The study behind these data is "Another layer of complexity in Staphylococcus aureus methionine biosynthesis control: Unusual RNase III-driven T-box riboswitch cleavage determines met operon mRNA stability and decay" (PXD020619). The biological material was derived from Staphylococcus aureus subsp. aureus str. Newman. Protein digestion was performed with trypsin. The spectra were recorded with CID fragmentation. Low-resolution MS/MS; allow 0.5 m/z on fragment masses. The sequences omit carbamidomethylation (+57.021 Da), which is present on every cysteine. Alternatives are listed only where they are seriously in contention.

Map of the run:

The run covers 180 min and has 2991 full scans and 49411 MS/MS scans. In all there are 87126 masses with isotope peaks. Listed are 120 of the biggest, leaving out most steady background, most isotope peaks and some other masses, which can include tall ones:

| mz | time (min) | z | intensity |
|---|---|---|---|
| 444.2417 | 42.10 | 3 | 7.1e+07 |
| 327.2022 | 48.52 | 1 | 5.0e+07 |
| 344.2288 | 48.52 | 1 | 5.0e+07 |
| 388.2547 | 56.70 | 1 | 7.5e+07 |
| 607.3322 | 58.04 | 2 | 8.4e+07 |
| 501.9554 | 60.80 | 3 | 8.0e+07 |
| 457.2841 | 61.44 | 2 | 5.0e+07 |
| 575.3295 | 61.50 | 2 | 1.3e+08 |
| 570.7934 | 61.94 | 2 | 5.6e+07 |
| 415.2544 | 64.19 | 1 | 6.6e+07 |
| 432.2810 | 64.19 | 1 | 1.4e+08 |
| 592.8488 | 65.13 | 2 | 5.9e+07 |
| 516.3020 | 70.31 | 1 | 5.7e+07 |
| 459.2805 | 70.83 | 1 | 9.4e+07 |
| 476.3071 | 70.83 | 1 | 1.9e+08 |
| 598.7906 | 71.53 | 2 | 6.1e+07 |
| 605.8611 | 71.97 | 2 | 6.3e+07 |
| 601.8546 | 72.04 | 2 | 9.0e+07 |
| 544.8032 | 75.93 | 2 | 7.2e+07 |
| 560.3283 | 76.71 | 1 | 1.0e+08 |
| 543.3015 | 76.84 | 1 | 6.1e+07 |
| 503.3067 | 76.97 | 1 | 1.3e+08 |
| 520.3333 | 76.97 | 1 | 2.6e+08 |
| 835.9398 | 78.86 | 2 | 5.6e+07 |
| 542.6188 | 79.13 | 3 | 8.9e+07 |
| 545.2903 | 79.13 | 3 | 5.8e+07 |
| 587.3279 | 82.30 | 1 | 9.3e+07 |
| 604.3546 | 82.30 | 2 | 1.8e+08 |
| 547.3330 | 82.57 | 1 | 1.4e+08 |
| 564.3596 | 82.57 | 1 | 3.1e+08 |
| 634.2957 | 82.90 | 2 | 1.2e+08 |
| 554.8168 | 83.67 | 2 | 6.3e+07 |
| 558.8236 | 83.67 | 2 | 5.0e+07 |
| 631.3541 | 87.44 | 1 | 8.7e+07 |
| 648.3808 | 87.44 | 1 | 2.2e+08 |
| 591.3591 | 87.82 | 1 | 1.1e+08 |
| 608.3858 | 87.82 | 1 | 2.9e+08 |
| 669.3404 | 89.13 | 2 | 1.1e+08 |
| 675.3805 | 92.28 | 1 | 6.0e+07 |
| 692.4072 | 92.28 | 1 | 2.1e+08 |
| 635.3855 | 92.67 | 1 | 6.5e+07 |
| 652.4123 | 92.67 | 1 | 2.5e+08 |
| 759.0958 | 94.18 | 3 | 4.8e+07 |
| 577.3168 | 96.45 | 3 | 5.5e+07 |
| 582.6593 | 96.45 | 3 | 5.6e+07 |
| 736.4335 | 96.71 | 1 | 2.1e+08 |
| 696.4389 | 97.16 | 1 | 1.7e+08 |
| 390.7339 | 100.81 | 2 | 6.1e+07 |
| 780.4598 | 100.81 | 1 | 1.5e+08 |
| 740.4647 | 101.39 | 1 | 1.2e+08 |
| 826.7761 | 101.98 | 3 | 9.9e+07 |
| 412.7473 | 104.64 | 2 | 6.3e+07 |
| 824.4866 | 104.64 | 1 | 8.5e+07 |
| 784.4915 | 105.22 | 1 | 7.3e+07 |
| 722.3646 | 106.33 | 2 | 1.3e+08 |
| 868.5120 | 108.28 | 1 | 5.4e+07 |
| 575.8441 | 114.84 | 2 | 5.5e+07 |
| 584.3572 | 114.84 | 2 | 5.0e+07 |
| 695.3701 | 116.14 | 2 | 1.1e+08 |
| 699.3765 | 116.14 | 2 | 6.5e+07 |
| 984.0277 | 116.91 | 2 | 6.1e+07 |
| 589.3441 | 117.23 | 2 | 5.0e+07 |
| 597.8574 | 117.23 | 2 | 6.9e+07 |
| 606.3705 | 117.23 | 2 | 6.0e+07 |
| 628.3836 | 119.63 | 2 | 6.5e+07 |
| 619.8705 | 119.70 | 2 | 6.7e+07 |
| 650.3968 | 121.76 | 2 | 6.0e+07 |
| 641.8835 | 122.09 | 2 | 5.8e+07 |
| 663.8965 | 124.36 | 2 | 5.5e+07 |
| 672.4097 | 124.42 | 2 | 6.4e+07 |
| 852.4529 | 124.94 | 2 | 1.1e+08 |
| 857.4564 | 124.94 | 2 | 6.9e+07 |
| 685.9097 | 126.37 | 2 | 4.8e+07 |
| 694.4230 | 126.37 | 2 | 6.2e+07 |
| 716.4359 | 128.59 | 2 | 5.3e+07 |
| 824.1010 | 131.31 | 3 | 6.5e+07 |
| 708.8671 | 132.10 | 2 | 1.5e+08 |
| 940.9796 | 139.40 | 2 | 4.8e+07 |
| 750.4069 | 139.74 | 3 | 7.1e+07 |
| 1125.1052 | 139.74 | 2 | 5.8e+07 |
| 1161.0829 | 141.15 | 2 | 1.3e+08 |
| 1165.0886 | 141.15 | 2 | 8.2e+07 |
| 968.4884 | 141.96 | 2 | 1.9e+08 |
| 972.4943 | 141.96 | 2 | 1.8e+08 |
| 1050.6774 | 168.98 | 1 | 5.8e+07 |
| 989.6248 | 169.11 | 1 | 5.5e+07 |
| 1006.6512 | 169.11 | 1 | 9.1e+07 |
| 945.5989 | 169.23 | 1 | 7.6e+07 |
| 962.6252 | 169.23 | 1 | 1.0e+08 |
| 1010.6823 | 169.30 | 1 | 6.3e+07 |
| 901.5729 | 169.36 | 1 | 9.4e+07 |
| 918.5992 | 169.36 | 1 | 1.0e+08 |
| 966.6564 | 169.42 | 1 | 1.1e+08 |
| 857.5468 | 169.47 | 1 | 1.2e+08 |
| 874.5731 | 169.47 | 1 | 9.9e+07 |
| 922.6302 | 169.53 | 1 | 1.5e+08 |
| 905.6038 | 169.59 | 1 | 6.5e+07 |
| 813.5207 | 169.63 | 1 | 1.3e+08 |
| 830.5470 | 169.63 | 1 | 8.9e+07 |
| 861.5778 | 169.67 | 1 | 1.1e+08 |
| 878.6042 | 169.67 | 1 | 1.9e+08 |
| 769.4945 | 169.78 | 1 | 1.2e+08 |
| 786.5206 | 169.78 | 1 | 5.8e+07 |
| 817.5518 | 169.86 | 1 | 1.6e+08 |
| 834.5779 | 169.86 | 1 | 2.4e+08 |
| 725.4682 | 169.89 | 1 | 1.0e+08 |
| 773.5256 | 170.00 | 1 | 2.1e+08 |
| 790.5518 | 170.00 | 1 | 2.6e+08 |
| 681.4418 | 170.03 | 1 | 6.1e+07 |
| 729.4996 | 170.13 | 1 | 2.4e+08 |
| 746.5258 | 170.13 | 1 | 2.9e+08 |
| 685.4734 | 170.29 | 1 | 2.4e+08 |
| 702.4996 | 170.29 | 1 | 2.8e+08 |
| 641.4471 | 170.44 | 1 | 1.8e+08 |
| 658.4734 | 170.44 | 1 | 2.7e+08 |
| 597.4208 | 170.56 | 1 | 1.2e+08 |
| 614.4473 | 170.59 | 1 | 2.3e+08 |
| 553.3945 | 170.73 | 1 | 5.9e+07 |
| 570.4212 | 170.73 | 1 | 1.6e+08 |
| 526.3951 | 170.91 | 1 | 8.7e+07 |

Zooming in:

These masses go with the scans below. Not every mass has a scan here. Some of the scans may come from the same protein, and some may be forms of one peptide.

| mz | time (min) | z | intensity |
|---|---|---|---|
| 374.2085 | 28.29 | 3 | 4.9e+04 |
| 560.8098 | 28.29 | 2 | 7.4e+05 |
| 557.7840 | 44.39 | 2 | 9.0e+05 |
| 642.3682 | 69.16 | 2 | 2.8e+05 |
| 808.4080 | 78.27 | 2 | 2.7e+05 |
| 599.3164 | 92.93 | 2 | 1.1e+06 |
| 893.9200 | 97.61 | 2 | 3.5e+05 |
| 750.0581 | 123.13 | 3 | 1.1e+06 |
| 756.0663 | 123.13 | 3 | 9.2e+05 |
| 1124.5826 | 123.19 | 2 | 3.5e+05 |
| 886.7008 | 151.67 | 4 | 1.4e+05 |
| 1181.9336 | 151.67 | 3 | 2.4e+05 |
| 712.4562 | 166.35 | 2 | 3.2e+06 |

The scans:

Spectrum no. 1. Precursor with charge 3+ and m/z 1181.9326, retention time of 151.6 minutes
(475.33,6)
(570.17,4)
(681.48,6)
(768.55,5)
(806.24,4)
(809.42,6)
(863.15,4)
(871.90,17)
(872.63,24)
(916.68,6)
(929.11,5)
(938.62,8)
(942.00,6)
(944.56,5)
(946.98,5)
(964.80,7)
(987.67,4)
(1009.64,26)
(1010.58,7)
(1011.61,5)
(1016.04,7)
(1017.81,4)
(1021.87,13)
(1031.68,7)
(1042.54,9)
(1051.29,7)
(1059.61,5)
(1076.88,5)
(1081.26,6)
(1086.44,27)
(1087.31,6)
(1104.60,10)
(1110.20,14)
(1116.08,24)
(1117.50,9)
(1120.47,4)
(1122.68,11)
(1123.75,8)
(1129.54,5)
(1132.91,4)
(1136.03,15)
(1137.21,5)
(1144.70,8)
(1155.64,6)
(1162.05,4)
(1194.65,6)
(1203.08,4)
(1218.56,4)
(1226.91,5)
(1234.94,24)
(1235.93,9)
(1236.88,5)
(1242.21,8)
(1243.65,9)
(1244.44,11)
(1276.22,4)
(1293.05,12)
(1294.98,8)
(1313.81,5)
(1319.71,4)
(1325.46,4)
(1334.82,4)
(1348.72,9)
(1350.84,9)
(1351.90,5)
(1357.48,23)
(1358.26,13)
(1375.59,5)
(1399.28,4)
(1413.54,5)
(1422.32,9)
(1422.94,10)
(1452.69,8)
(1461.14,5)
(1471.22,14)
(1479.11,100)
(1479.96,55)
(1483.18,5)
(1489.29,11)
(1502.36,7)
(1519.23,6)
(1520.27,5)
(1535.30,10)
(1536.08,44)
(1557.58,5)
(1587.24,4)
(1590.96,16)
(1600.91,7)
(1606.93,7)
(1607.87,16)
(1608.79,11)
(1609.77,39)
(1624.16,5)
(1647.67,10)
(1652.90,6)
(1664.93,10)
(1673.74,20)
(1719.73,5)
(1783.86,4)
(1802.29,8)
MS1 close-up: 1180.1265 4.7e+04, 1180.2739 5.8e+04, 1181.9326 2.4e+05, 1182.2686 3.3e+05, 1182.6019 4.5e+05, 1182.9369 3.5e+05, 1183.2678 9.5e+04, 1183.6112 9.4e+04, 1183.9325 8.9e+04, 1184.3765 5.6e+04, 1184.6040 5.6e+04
Best candidate: AQQFINEEVQSVEDAIK[Label:13C(6)15N(2)]GAQDIIAEQISDNPK[Label:13C(6)15N(2)] 0.99
Interpreted peaks: b(4) = 475.33; y(6) = 681.48; y(16)^2 = 871.90; y(8) = 938.62; y(9) = 1009.64; y(9) M+1 = 1010.58; y(19)^2 = 1021.87; b(9)-NH3 = 1042.54; b(9) = 1059.61; y(20)^2 = 1086.44; y(10)-H2O = 1104.60; y(10) = 1122.68; y(10) M+1 = 1123.75; y(21)^2 = 1136.03; y(24)^2 = 1293.05; b(24)-H2O^2 = 1294.98; y(12) = 1350.84; y(12) M+1 = 1351.90; y(25)^2 = 1357.48; y(27)^2 or y(13) = 1479.11; y(28)^2 = 1535.30; y(15) = 1606.93

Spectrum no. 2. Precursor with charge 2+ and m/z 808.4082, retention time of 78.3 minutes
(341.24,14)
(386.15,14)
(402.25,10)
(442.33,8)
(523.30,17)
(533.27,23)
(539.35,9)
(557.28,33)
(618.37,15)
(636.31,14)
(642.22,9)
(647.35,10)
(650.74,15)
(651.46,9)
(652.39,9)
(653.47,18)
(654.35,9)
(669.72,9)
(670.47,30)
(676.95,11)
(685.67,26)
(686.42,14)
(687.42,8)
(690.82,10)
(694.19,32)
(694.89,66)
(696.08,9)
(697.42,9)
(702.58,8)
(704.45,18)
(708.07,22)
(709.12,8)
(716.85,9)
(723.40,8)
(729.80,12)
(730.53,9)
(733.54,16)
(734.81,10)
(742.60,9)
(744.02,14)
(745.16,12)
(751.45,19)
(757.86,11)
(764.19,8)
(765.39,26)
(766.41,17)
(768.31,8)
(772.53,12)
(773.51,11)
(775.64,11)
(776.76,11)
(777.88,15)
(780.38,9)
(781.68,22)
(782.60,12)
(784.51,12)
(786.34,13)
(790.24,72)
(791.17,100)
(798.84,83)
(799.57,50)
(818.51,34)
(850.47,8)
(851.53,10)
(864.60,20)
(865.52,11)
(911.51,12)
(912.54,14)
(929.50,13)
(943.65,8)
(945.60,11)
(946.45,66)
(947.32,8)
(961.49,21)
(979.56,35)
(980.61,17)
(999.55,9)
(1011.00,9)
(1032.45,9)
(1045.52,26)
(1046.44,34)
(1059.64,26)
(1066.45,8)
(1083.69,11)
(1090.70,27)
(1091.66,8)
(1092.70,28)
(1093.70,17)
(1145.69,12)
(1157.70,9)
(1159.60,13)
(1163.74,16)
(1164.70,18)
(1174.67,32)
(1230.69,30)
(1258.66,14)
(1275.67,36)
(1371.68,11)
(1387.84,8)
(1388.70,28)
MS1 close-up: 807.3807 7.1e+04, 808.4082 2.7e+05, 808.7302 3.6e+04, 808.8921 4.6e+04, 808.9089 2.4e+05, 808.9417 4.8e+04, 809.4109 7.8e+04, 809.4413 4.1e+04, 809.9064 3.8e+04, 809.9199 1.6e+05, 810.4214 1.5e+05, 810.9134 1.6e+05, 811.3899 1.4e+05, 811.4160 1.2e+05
Best candidate: AENHAIDVFSENLR as its M+1 isotope 0.90
Interpreted peaks: y(3) = 402.25; b(5) = 523.30; y(5) or b(6)-H2O = 618.37; b(6) = 636.31; y(12)^2 = 708.07; a(7) = 723.40; b(7) = 751.45; y(6) = 765.39; y(6) M+1 = 766.41; precursor-H2O^2 = 798.84; b(8) = 850.47; y(7) = 864.60; y(7) M+1 = 865.52; y(8) = 979.56; y(8) M+1 = 980.61; y(9) = 1092.70; y(9) M+1 = 1093.70; y(10) = 1163.74

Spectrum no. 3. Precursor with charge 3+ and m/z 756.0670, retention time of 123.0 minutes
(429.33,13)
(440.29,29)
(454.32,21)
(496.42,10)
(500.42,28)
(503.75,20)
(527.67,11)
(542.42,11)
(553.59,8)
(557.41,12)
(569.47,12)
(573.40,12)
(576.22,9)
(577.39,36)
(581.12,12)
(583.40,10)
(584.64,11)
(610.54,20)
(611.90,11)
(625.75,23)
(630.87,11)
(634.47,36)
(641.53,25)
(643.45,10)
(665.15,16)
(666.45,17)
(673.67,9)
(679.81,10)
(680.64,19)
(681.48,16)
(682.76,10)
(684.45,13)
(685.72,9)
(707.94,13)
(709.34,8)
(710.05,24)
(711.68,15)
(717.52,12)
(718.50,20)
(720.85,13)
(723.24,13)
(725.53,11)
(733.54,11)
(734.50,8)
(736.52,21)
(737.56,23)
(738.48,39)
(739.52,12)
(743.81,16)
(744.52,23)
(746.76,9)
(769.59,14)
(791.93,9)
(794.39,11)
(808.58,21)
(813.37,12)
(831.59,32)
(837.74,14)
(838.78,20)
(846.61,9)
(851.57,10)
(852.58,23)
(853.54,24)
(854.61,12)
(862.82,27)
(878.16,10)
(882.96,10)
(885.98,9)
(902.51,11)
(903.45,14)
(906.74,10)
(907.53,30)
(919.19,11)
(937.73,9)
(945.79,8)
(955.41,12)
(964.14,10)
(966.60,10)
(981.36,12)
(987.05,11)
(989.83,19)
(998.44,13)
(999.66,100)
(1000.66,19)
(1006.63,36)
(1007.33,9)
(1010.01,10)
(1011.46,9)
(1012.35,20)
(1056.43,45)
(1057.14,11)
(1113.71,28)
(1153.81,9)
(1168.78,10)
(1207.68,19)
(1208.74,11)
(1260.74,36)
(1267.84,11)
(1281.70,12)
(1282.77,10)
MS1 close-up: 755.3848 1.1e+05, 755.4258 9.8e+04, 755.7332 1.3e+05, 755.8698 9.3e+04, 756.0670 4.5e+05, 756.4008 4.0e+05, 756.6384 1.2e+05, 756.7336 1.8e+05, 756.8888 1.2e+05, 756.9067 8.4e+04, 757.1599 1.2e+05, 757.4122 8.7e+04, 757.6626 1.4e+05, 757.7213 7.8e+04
Best candidate: DR[Label:13C(6)15N(4)]EGIVQVVFNPAFSEEALK[Label:13C(6)15N(2)] 0.99
Interpreted peaks: y(10)^2 = 557.41; b(10)^2 = 577.39; b(11)^2 = 634.47; y(6)-H2O = 666.45; y(12)^2 = 680.64; y(6) = 684.45; b(13)^2 = 718.50; b(7) = 808.58; y(7) = 831.59; y(8) = 902.51; b(8) = 907.53; y(9) = 999.66; y(9) M+1 = 1000.66; b(9) = 1006.63; b(19)^2 = 1056.43; y(10) = 1113.71; b(10) = 1153.81; y(11) = 1260.74; b(11) = 1267.84

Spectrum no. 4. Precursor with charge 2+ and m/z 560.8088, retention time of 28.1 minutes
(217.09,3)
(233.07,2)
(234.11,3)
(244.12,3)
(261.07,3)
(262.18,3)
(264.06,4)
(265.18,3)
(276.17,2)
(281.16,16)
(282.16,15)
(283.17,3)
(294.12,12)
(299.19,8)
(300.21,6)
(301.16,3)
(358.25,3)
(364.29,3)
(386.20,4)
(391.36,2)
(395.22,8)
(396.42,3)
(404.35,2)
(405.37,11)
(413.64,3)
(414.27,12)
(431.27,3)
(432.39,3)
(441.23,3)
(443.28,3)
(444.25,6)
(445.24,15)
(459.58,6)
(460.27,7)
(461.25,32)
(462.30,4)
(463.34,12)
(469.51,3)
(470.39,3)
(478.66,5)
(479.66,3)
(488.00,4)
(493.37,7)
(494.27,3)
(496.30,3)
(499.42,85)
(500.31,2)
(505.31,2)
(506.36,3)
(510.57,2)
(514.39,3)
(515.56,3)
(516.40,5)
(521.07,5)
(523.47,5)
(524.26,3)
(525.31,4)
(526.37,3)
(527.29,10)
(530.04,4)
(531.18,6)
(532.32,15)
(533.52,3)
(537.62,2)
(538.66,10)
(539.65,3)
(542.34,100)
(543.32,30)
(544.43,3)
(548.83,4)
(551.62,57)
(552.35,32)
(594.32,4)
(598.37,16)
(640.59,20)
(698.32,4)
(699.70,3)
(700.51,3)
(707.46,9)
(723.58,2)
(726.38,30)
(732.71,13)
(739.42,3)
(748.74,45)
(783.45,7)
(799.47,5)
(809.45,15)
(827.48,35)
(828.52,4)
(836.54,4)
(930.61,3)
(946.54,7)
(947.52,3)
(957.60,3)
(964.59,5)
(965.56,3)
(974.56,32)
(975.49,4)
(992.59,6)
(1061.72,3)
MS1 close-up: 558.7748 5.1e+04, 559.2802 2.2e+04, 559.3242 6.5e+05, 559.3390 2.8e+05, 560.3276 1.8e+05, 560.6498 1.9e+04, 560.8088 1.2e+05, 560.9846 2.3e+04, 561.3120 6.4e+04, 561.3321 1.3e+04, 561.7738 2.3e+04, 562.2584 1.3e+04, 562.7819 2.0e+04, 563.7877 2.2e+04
Best candidate: RQELAQTFK 0.99
Interpreted peaks: y(2)-H2O = 276.17; y(2) = 294.12; a(3) = 386.20; y(3) = 395.22; y(3) M+1 = 396.42; b(3) = 414.27; y(4)-H2O = 505.31; b(4) = 527.29; precursor-H2O^2 = 551.62; y(5) = 594.32; b(5) = 598.37; y(6) = 707.46; b(6) = 726.38; b(7)-H2O = 809.45; b(7) = 827.48; b(7) M+1 = 828.52; y(7) = 836.54; b(8)-NH3 = 957.60; y(8) = 964.59; y(8) M+1 = 965.56; b(8) = 974.56; b(8) M+1 = 975.49

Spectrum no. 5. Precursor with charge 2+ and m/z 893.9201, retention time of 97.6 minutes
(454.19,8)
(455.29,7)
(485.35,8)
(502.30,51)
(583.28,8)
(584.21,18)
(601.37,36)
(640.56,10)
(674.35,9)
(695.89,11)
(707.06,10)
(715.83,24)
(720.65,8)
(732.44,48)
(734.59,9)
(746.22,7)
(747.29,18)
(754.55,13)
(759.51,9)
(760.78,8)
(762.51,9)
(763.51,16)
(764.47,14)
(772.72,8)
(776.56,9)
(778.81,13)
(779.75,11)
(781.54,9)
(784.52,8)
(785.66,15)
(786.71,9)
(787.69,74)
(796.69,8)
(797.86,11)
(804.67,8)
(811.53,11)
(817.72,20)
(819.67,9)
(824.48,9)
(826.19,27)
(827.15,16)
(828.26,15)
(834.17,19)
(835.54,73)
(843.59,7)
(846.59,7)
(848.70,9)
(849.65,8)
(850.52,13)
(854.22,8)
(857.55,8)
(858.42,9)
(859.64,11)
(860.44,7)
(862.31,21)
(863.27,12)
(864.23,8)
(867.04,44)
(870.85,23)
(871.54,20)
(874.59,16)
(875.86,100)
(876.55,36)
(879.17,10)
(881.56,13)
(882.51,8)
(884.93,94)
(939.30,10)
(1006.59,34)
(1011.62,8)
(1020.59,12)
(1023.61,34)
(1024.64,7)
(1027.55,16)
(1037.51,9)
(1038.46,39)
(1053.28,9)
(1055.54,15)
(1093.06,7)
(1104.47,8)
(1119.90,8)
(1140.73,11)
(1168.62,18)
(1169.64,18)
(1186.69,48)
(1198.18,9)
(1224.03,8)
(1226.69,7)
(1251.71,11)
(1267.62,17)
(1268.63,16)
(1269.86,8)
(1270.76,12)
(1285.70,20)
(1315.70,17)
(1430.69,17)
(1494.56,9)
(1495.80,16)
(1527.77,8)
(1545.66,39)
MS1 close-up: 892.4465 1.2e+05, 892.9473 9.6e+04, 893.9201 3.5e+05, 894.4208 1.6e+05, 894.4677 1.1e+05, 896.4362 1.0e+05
Best candidate: QIDDEYQYMVNLQK 0.99
Interpreted peaks: b(4)-H2O = 454.19; y(4)-NH3 = 485.35; y(4) = 502.30; b(5)-H2O = 583.28; b(5)-NH3 = 584.21; b(5) or y(5) = 601.37; y(6) = 732.44; b(6)-H2O = 746.22; b(6)-NH3 = 747.29; precursor-H2O^2 = 884.93; y(8) = 1023.61; y(8) M+1 = 1024.64; b(8)-H2O = 1037.51; b(8)-NH3 = 1038.46; b(8) = 1055.54; b(9)-H2O or y(9)-H2O = 1168.62; y(9) = 1186.69; b(10)-H2O = 1267.62; b(10) = 1285.70; y(10) = 1315.70; y(11) = 1430.69; b(12)-NH3 = 1495.80; y(12)-H2O = 1527.77; y(12) = 1545.66

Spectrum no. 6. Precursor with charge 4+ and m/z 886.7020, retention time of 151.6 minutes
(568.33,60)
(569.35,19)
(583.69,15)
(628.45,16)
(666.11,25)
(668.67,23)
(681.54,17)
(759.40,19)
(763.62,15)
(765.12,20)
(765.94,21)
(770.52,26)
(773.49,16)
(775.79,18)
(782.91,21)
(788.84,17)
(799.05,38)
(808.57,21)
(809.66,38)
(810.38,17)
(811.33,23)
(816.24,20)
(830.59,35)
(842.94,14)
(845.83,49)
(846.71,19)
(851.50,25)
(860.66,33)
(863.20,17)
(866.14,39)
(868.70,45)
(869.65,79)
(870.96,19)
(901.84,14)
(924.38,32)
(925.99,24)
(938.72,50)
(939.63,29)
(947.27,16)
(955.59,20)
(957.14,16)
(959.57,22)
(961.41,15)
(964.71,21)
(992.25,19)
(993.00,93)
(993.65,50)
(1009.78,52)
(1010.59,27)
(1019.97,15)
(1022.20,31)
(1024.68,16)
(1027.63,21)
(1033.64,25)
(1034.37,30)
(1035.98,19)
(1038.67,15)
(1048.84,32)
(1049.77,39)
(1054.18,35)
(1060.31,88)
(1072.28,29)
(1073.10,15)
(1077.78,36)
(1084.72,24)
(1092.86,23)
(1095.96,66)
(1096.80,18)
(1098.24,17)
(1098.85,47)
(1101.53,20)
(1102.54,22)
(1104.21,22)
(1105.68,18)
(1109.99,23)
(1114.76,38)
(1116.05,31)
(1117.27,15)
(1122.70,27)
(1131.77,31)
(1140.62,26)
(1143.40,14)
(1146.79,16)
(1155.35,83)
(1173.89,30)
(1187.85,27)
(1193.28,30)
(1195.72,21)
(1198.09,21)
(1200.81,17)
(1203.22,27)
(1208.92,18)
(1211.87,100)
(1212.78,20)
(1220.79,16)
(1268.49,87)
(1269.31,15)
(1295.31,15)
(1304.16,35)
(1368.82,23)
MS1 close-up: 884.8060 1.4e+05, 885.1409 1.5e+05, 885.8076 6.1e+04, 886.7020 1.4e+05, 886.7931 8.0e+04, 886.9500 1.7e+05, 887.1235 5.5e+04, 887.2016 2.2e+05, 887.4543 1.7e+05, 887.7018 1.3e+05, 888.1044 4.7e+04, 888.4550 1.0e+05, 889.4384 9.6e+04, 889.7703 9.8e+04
Best candidate: AQQFINEEVQSVEDAIK[Label:13C(6)15N(2)]GAQDIIAEQISDNPK[Label:13C(6)15N(2)] 0.35
Interpreted peaks: y(5) = 568.33; y(5) M+1 = 569.35; y(6) = 681.54; y(7) = 809.66; b(16)^2 = 901.84; y(8) = 938.72; y(8) M+1 = 939.63; y(9) = 1009.78; y(9) M+1 = 1010.59; b(19)^2 = 1033.64; y(30)^3 = 1116.05; y(10) = 1122.70; b(21)^2 = 1155.35; b(10) = 1187.85; b(22)^2 = 1211.87; b(23)^2 = 1268.49; b(24)^2 = 1304.16

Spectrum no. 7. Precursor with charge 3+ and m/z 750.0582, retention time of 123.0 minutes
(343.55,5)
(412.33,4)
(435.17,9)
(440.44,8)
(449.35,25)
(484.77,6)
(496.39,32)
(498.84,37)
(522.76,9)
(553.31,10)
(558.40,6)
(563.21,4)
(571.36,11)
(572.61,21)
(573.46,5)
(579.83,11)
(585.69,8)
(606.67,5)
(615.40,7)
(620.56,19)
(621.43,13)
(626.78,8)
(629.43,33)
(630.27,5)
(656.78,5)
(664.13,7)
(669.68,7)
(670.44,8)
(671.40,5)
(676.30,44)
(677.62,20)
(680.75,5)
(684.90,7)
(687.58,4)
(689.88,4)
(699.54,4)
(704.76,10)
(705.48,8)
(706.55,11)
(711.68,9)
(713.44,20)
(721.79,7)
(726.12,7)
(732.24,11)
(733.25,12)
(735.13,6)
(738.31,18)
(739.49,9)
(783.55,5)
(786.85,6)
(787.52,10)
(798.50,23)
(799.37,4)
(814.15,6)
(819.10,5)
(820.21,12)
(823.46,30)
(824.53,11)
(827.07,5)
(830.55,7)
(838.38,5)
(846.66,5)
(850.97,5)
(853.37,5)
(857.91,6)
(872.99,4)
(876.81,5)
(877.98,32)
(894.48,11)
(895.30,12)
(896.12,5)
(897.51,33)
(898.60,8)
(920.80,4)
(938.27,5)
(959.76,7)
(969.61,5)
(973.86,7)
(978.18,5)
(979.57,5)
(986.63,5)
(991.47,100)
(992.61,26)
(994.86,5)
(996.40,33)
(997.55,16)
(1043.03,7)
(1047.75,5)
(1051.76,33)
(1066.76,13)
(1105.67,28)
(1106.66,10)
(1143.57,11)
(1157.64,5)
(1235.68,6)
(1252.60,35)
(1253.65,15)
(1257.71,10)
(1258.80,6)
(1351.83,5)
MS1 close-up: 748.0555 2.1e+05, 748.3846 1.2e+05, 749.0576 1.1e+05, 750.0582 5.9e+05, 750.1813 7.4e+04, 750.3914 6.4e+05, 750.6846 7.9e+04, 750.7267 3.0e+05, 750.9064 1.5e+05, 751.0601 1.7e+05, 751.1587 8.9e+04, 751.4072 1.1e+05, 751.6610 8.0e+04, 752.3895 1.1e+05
Best candidate: DREGIVQVVFNPAFSEEALK 0.99
Interpreted peaks: b(8)^2 = 449.35; y(9)^2 = 496.39; b(9)^2 = 498.84; y(10)^2 or b(5)-H2O = 553.31; b(5) or y(5)-H2O = 571.36; b(10)^2 = 572.61; b(11)-H2O^2 = 620.56; y(11)^2 = 626.78; b(11)^2 = 629.43; b(6) = 670.44; y(6) or y(12)^2 = 676.30; b(13)^2 = 713.44; b(7) = 798.50; b(7) M+1 = 799.37; y(7) = 823.46; y(7) M+1 = 824.53; y(8) = 894.48; b(16)^2 = 895.30; b(8) = 897.51; b(8) M+1 = 898.60; b(9)-NH3 = 979.57; y(9) = 991.47; y(9) M+1 = 992.61; b(19)^2 = 1051.76; y(10) = 1105.67; y(10) M+1 = 1106.66; b(10) = 1143.57; y(11) = 1252.60; y(11) M+1 = 1253.65; b(11) = 1257.71; b(11) M+1 = 1258.80; y(12) = 1351.83

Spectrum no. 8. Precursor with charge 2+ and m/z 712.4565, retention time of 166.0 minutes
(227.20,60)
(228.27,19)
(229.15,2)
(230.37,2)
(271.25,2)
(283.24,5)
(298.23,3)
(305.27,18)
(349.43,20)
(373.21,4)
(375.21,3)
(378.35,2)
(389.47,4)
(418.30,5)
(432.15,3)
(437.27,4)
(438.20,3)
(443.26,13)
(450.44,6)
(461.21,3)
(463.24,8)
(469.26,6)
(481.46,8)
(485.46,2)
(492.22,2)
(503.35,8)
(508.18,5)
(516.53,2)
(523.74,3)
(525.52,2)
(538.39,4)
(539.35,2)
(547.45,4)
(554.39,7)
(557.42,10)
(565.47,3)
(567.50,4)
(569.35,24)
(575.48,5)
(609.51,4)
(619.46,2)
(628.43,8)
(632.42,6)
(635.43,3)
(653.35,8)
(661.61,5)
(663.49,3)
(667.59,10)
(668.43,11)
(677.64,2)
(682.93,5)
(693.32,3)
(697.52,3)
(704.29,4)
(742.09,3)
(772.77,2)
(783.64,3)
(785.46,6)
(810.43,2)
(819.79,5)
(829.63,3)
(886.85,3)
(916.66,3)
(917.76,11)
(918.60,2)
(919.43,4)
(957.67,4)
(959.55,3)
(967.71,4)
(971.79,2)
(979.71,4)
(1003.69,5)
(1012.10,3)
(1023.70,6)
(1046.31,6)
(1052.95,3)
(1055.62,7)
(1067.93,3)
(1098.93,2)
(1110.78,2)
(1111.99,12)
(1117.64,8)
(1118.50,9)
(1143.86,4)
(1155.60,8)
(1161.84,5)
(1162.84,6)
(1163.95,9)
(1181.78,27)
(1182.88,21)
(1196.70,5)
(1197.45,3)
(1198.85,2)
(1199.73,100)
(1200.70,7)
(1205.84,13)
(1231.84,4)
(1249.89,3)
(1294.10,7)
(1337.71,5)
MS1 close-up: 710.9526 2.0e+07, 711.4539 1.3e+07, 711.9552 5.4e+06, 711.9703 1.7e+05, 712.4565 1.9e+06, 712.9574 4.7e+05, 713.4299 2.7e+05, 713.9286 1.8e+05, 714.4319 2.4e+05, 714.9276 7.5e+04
Best candidate: unassigned

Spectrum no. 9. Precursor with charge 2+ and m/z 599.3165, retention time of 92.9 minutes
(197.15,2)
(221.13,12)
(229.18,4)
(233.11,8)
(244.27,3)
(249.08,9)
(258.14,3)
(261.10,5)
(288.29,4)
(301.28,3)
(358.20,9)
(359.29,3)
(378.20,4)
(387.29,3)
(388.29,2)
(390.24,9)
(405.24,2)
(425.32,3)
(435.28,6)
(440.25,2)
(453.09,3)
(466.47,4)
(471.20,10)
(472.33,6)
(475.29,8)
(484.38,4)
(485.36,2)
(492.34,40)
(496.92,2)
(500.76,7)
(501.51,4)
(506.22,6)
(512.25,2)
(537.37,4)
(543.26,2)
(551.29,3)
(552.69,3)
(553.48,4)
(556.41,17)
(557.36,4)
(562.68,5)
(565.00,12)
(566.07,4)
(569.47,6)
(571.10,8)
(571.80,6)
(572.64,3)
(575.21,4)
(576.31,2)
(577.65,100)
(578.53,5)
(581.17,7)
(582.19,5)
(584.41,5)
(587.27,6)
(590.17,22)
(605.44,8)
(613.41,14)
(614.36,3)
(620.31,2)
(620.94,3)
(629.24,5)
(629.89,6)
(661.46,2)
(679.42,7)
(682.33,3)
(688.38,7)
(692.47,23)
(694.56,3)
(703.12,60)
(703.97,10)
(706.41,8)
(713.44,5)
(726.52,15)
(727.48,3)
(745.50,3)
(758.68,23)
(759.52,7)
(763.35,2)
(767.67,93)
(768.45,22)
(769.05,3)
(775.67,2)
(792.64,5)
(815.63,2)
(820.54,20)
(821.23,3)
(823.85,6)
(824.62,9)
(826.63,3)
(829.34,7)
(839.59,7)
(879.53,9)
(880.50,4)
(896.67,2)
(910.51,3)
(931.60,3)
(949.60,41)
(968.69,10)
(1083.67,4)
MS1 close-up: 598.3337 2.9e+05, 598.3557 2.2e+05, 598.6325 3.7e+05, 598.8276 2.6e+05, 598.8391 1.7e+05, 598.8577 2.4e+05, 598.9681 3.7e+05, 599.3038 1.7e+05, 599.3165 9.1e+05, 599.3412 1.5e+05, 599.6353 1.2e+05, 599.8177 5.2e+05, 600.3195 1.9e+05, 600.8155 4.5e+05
Best candidate: TFEQSIGFLR 0.99
Interpreted peaks: a(2) = 221.13; b(2) = 249.08; y(2) = 288.29; b(3) = 378.20; y(3) = 435.28; y(4)-NH3 or y(8)^2 = 475.29; y(4) = 492.34; b(4) = 506.22; b(5)-H2O = 575.21; precursor-H2O^2 = 590.17; y(5) = 605.44; b(6)-H2O = 688.38; y(6) = 692.47; b(6) = 706.41; b(7)-H2O = 745.50; b(7) = 763.35; y(7) = 820.54; b(8) = 910.51; y(8)-H2O = 931.60; y(8) = 949.60

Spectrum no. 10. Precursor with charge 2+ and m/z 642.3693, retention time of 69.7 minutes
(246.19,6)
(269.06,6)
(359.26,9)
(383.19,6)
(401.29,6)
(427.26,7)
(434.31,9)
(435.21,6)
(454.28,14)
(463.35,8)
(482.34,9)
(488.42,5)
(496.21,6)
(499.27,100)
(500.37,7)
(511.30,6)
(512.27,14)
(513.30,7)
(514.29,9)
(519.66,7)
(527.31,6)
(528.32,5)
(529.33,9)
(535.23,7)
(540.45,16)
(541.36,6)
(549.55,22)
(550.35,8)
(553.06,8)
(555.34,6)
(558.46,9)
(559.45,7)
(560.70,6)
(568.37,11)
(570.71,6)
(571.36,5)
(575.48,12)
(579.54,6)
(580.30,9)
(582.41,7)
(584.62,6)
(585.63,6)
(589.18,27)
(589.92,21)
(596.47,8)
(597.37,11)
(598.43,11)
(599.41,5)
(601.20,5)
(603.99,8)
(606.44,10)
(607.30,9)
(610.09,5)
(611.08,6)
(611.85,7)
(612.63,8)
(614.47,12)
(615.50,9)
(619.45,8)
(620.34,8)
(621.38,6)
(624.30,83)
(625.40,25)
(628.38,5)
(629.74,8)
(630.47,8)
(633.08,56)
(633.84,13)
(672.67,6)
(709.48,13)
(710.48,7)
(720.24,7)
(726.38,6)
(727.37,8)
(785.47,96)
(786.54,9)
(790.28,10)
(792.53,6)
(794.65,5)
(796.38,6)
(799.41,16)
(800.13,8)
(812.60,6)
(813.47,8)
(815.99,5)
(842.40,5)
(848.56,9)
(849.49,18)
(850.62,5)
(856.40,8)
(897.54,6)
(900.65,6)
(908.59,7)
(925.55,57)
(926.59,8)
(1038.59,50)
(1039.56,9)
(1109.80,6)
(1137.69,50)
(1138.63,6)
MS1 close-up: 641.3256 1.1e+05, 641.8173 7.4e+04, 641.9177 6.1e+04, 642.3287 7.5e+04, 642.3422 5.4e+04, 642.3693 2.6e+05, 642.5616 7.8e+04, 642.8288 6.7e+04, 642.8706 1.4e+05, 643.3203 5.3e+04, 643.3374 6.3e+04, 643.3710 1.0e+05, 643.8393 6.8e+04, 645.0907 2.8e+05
Best candidate: RVQDPLSELVK 0.99
Interpreted peaks: y(2) = 246.19; y(3) = 359.26; b(8)^2 = 463.35; b(4)-NH3 = 482.34; y(4) = 488.42; b(4) = 499.27; b(4) M+1 = 500.37; a(5) = 568.37; y(5) = 575.48; b(5) = 596.47; precursor-H2O^2 = 633.08; b(6) = 709.48; b(6) M+1 = 710.48; y(7) = 785.47; y(7) M+1 = 786.54; a(8) = 897.54; y(8) = 900.65; b(8)-NH3 = 908.59; b(8) = 925.55; b(8) M+1 = 926.59; b(9) = 1038.59; b(9) M+1 = 1039.56; b(10) = 1137.69; b(10) M+1 = 1138.63

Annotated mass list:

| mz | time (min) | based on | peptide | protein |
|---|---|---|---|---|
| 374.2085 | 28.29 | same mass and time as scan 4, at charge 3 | RQELAQTFK | aspS |
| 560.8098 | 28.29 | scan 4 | RQELAQTFK | aspS |
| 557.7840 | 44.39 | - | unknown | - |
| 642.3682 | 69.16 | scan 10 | RVQDPLSELVK | S1 RNA binding domain protein (A0A0H3KHW5) |
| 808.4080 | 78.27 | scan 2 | AENHAIDVFSENLR as its M+1 isotope | S1 RNA binding domain protein (A0A0H3KHW5) |
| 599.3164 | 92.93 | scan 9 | TFEQSIGFLR | S1 RNA binding domain protein (A0A0H3KHW5) |
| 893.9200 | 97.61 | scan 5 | QIDDEYQYMVNLQK | S1 RNA binding domain protein (A0A0H3KHW5) |
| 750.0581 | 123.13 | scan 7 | DREGIVQVVFNPAFSEEALK | aspS |
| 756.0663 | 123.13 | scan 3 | DR[Label:13C(6)15N(4)]EGIVQVVFNPAFSEEALK[Label:13C(6)15N(2)] | aspS |
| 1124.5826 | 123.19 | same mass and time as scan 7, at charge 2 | DREGIVQVVFNPAFSEEALK | aspS |
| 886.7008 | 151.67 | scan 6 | AQQFINEEVQSVEDAIK[Label:13C(6)15N(2)]GAQDIIAEQISDNPK[Label:13C(6)15N(2)] (only a guess) | S1 RNA binding domain protein (A0A0H3KHW5), if the peptide is right |
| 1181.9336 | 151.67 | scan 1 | AQQFINEEVQSVEDAIK[Label:13C(6)15N(2)]GAQDIIAEQISDNPK[Label:13C(6)15N(2)] | S1 RNA binding domain protein (A0A0H3KHW5) |
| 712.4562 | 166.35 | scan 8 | unknown | - |

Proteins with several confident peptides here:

- Scans 1, 2, 5, 9 and 10: 5 peptides of S1 RNA binding domain protein (NWMN_1969, A0A0H3KHW5). These scans cover residues 54-67, 142-173, 291-304, 438-448 and 535-544 of its 716 residues. Scan 6 may belong here too.
- Scans 3, 4 and 7: 2 peptides of Aspartate--tRNA ligase (aspS, A6QHH2). These scans cover residues 42-61 and 137-145 of its 588 residues.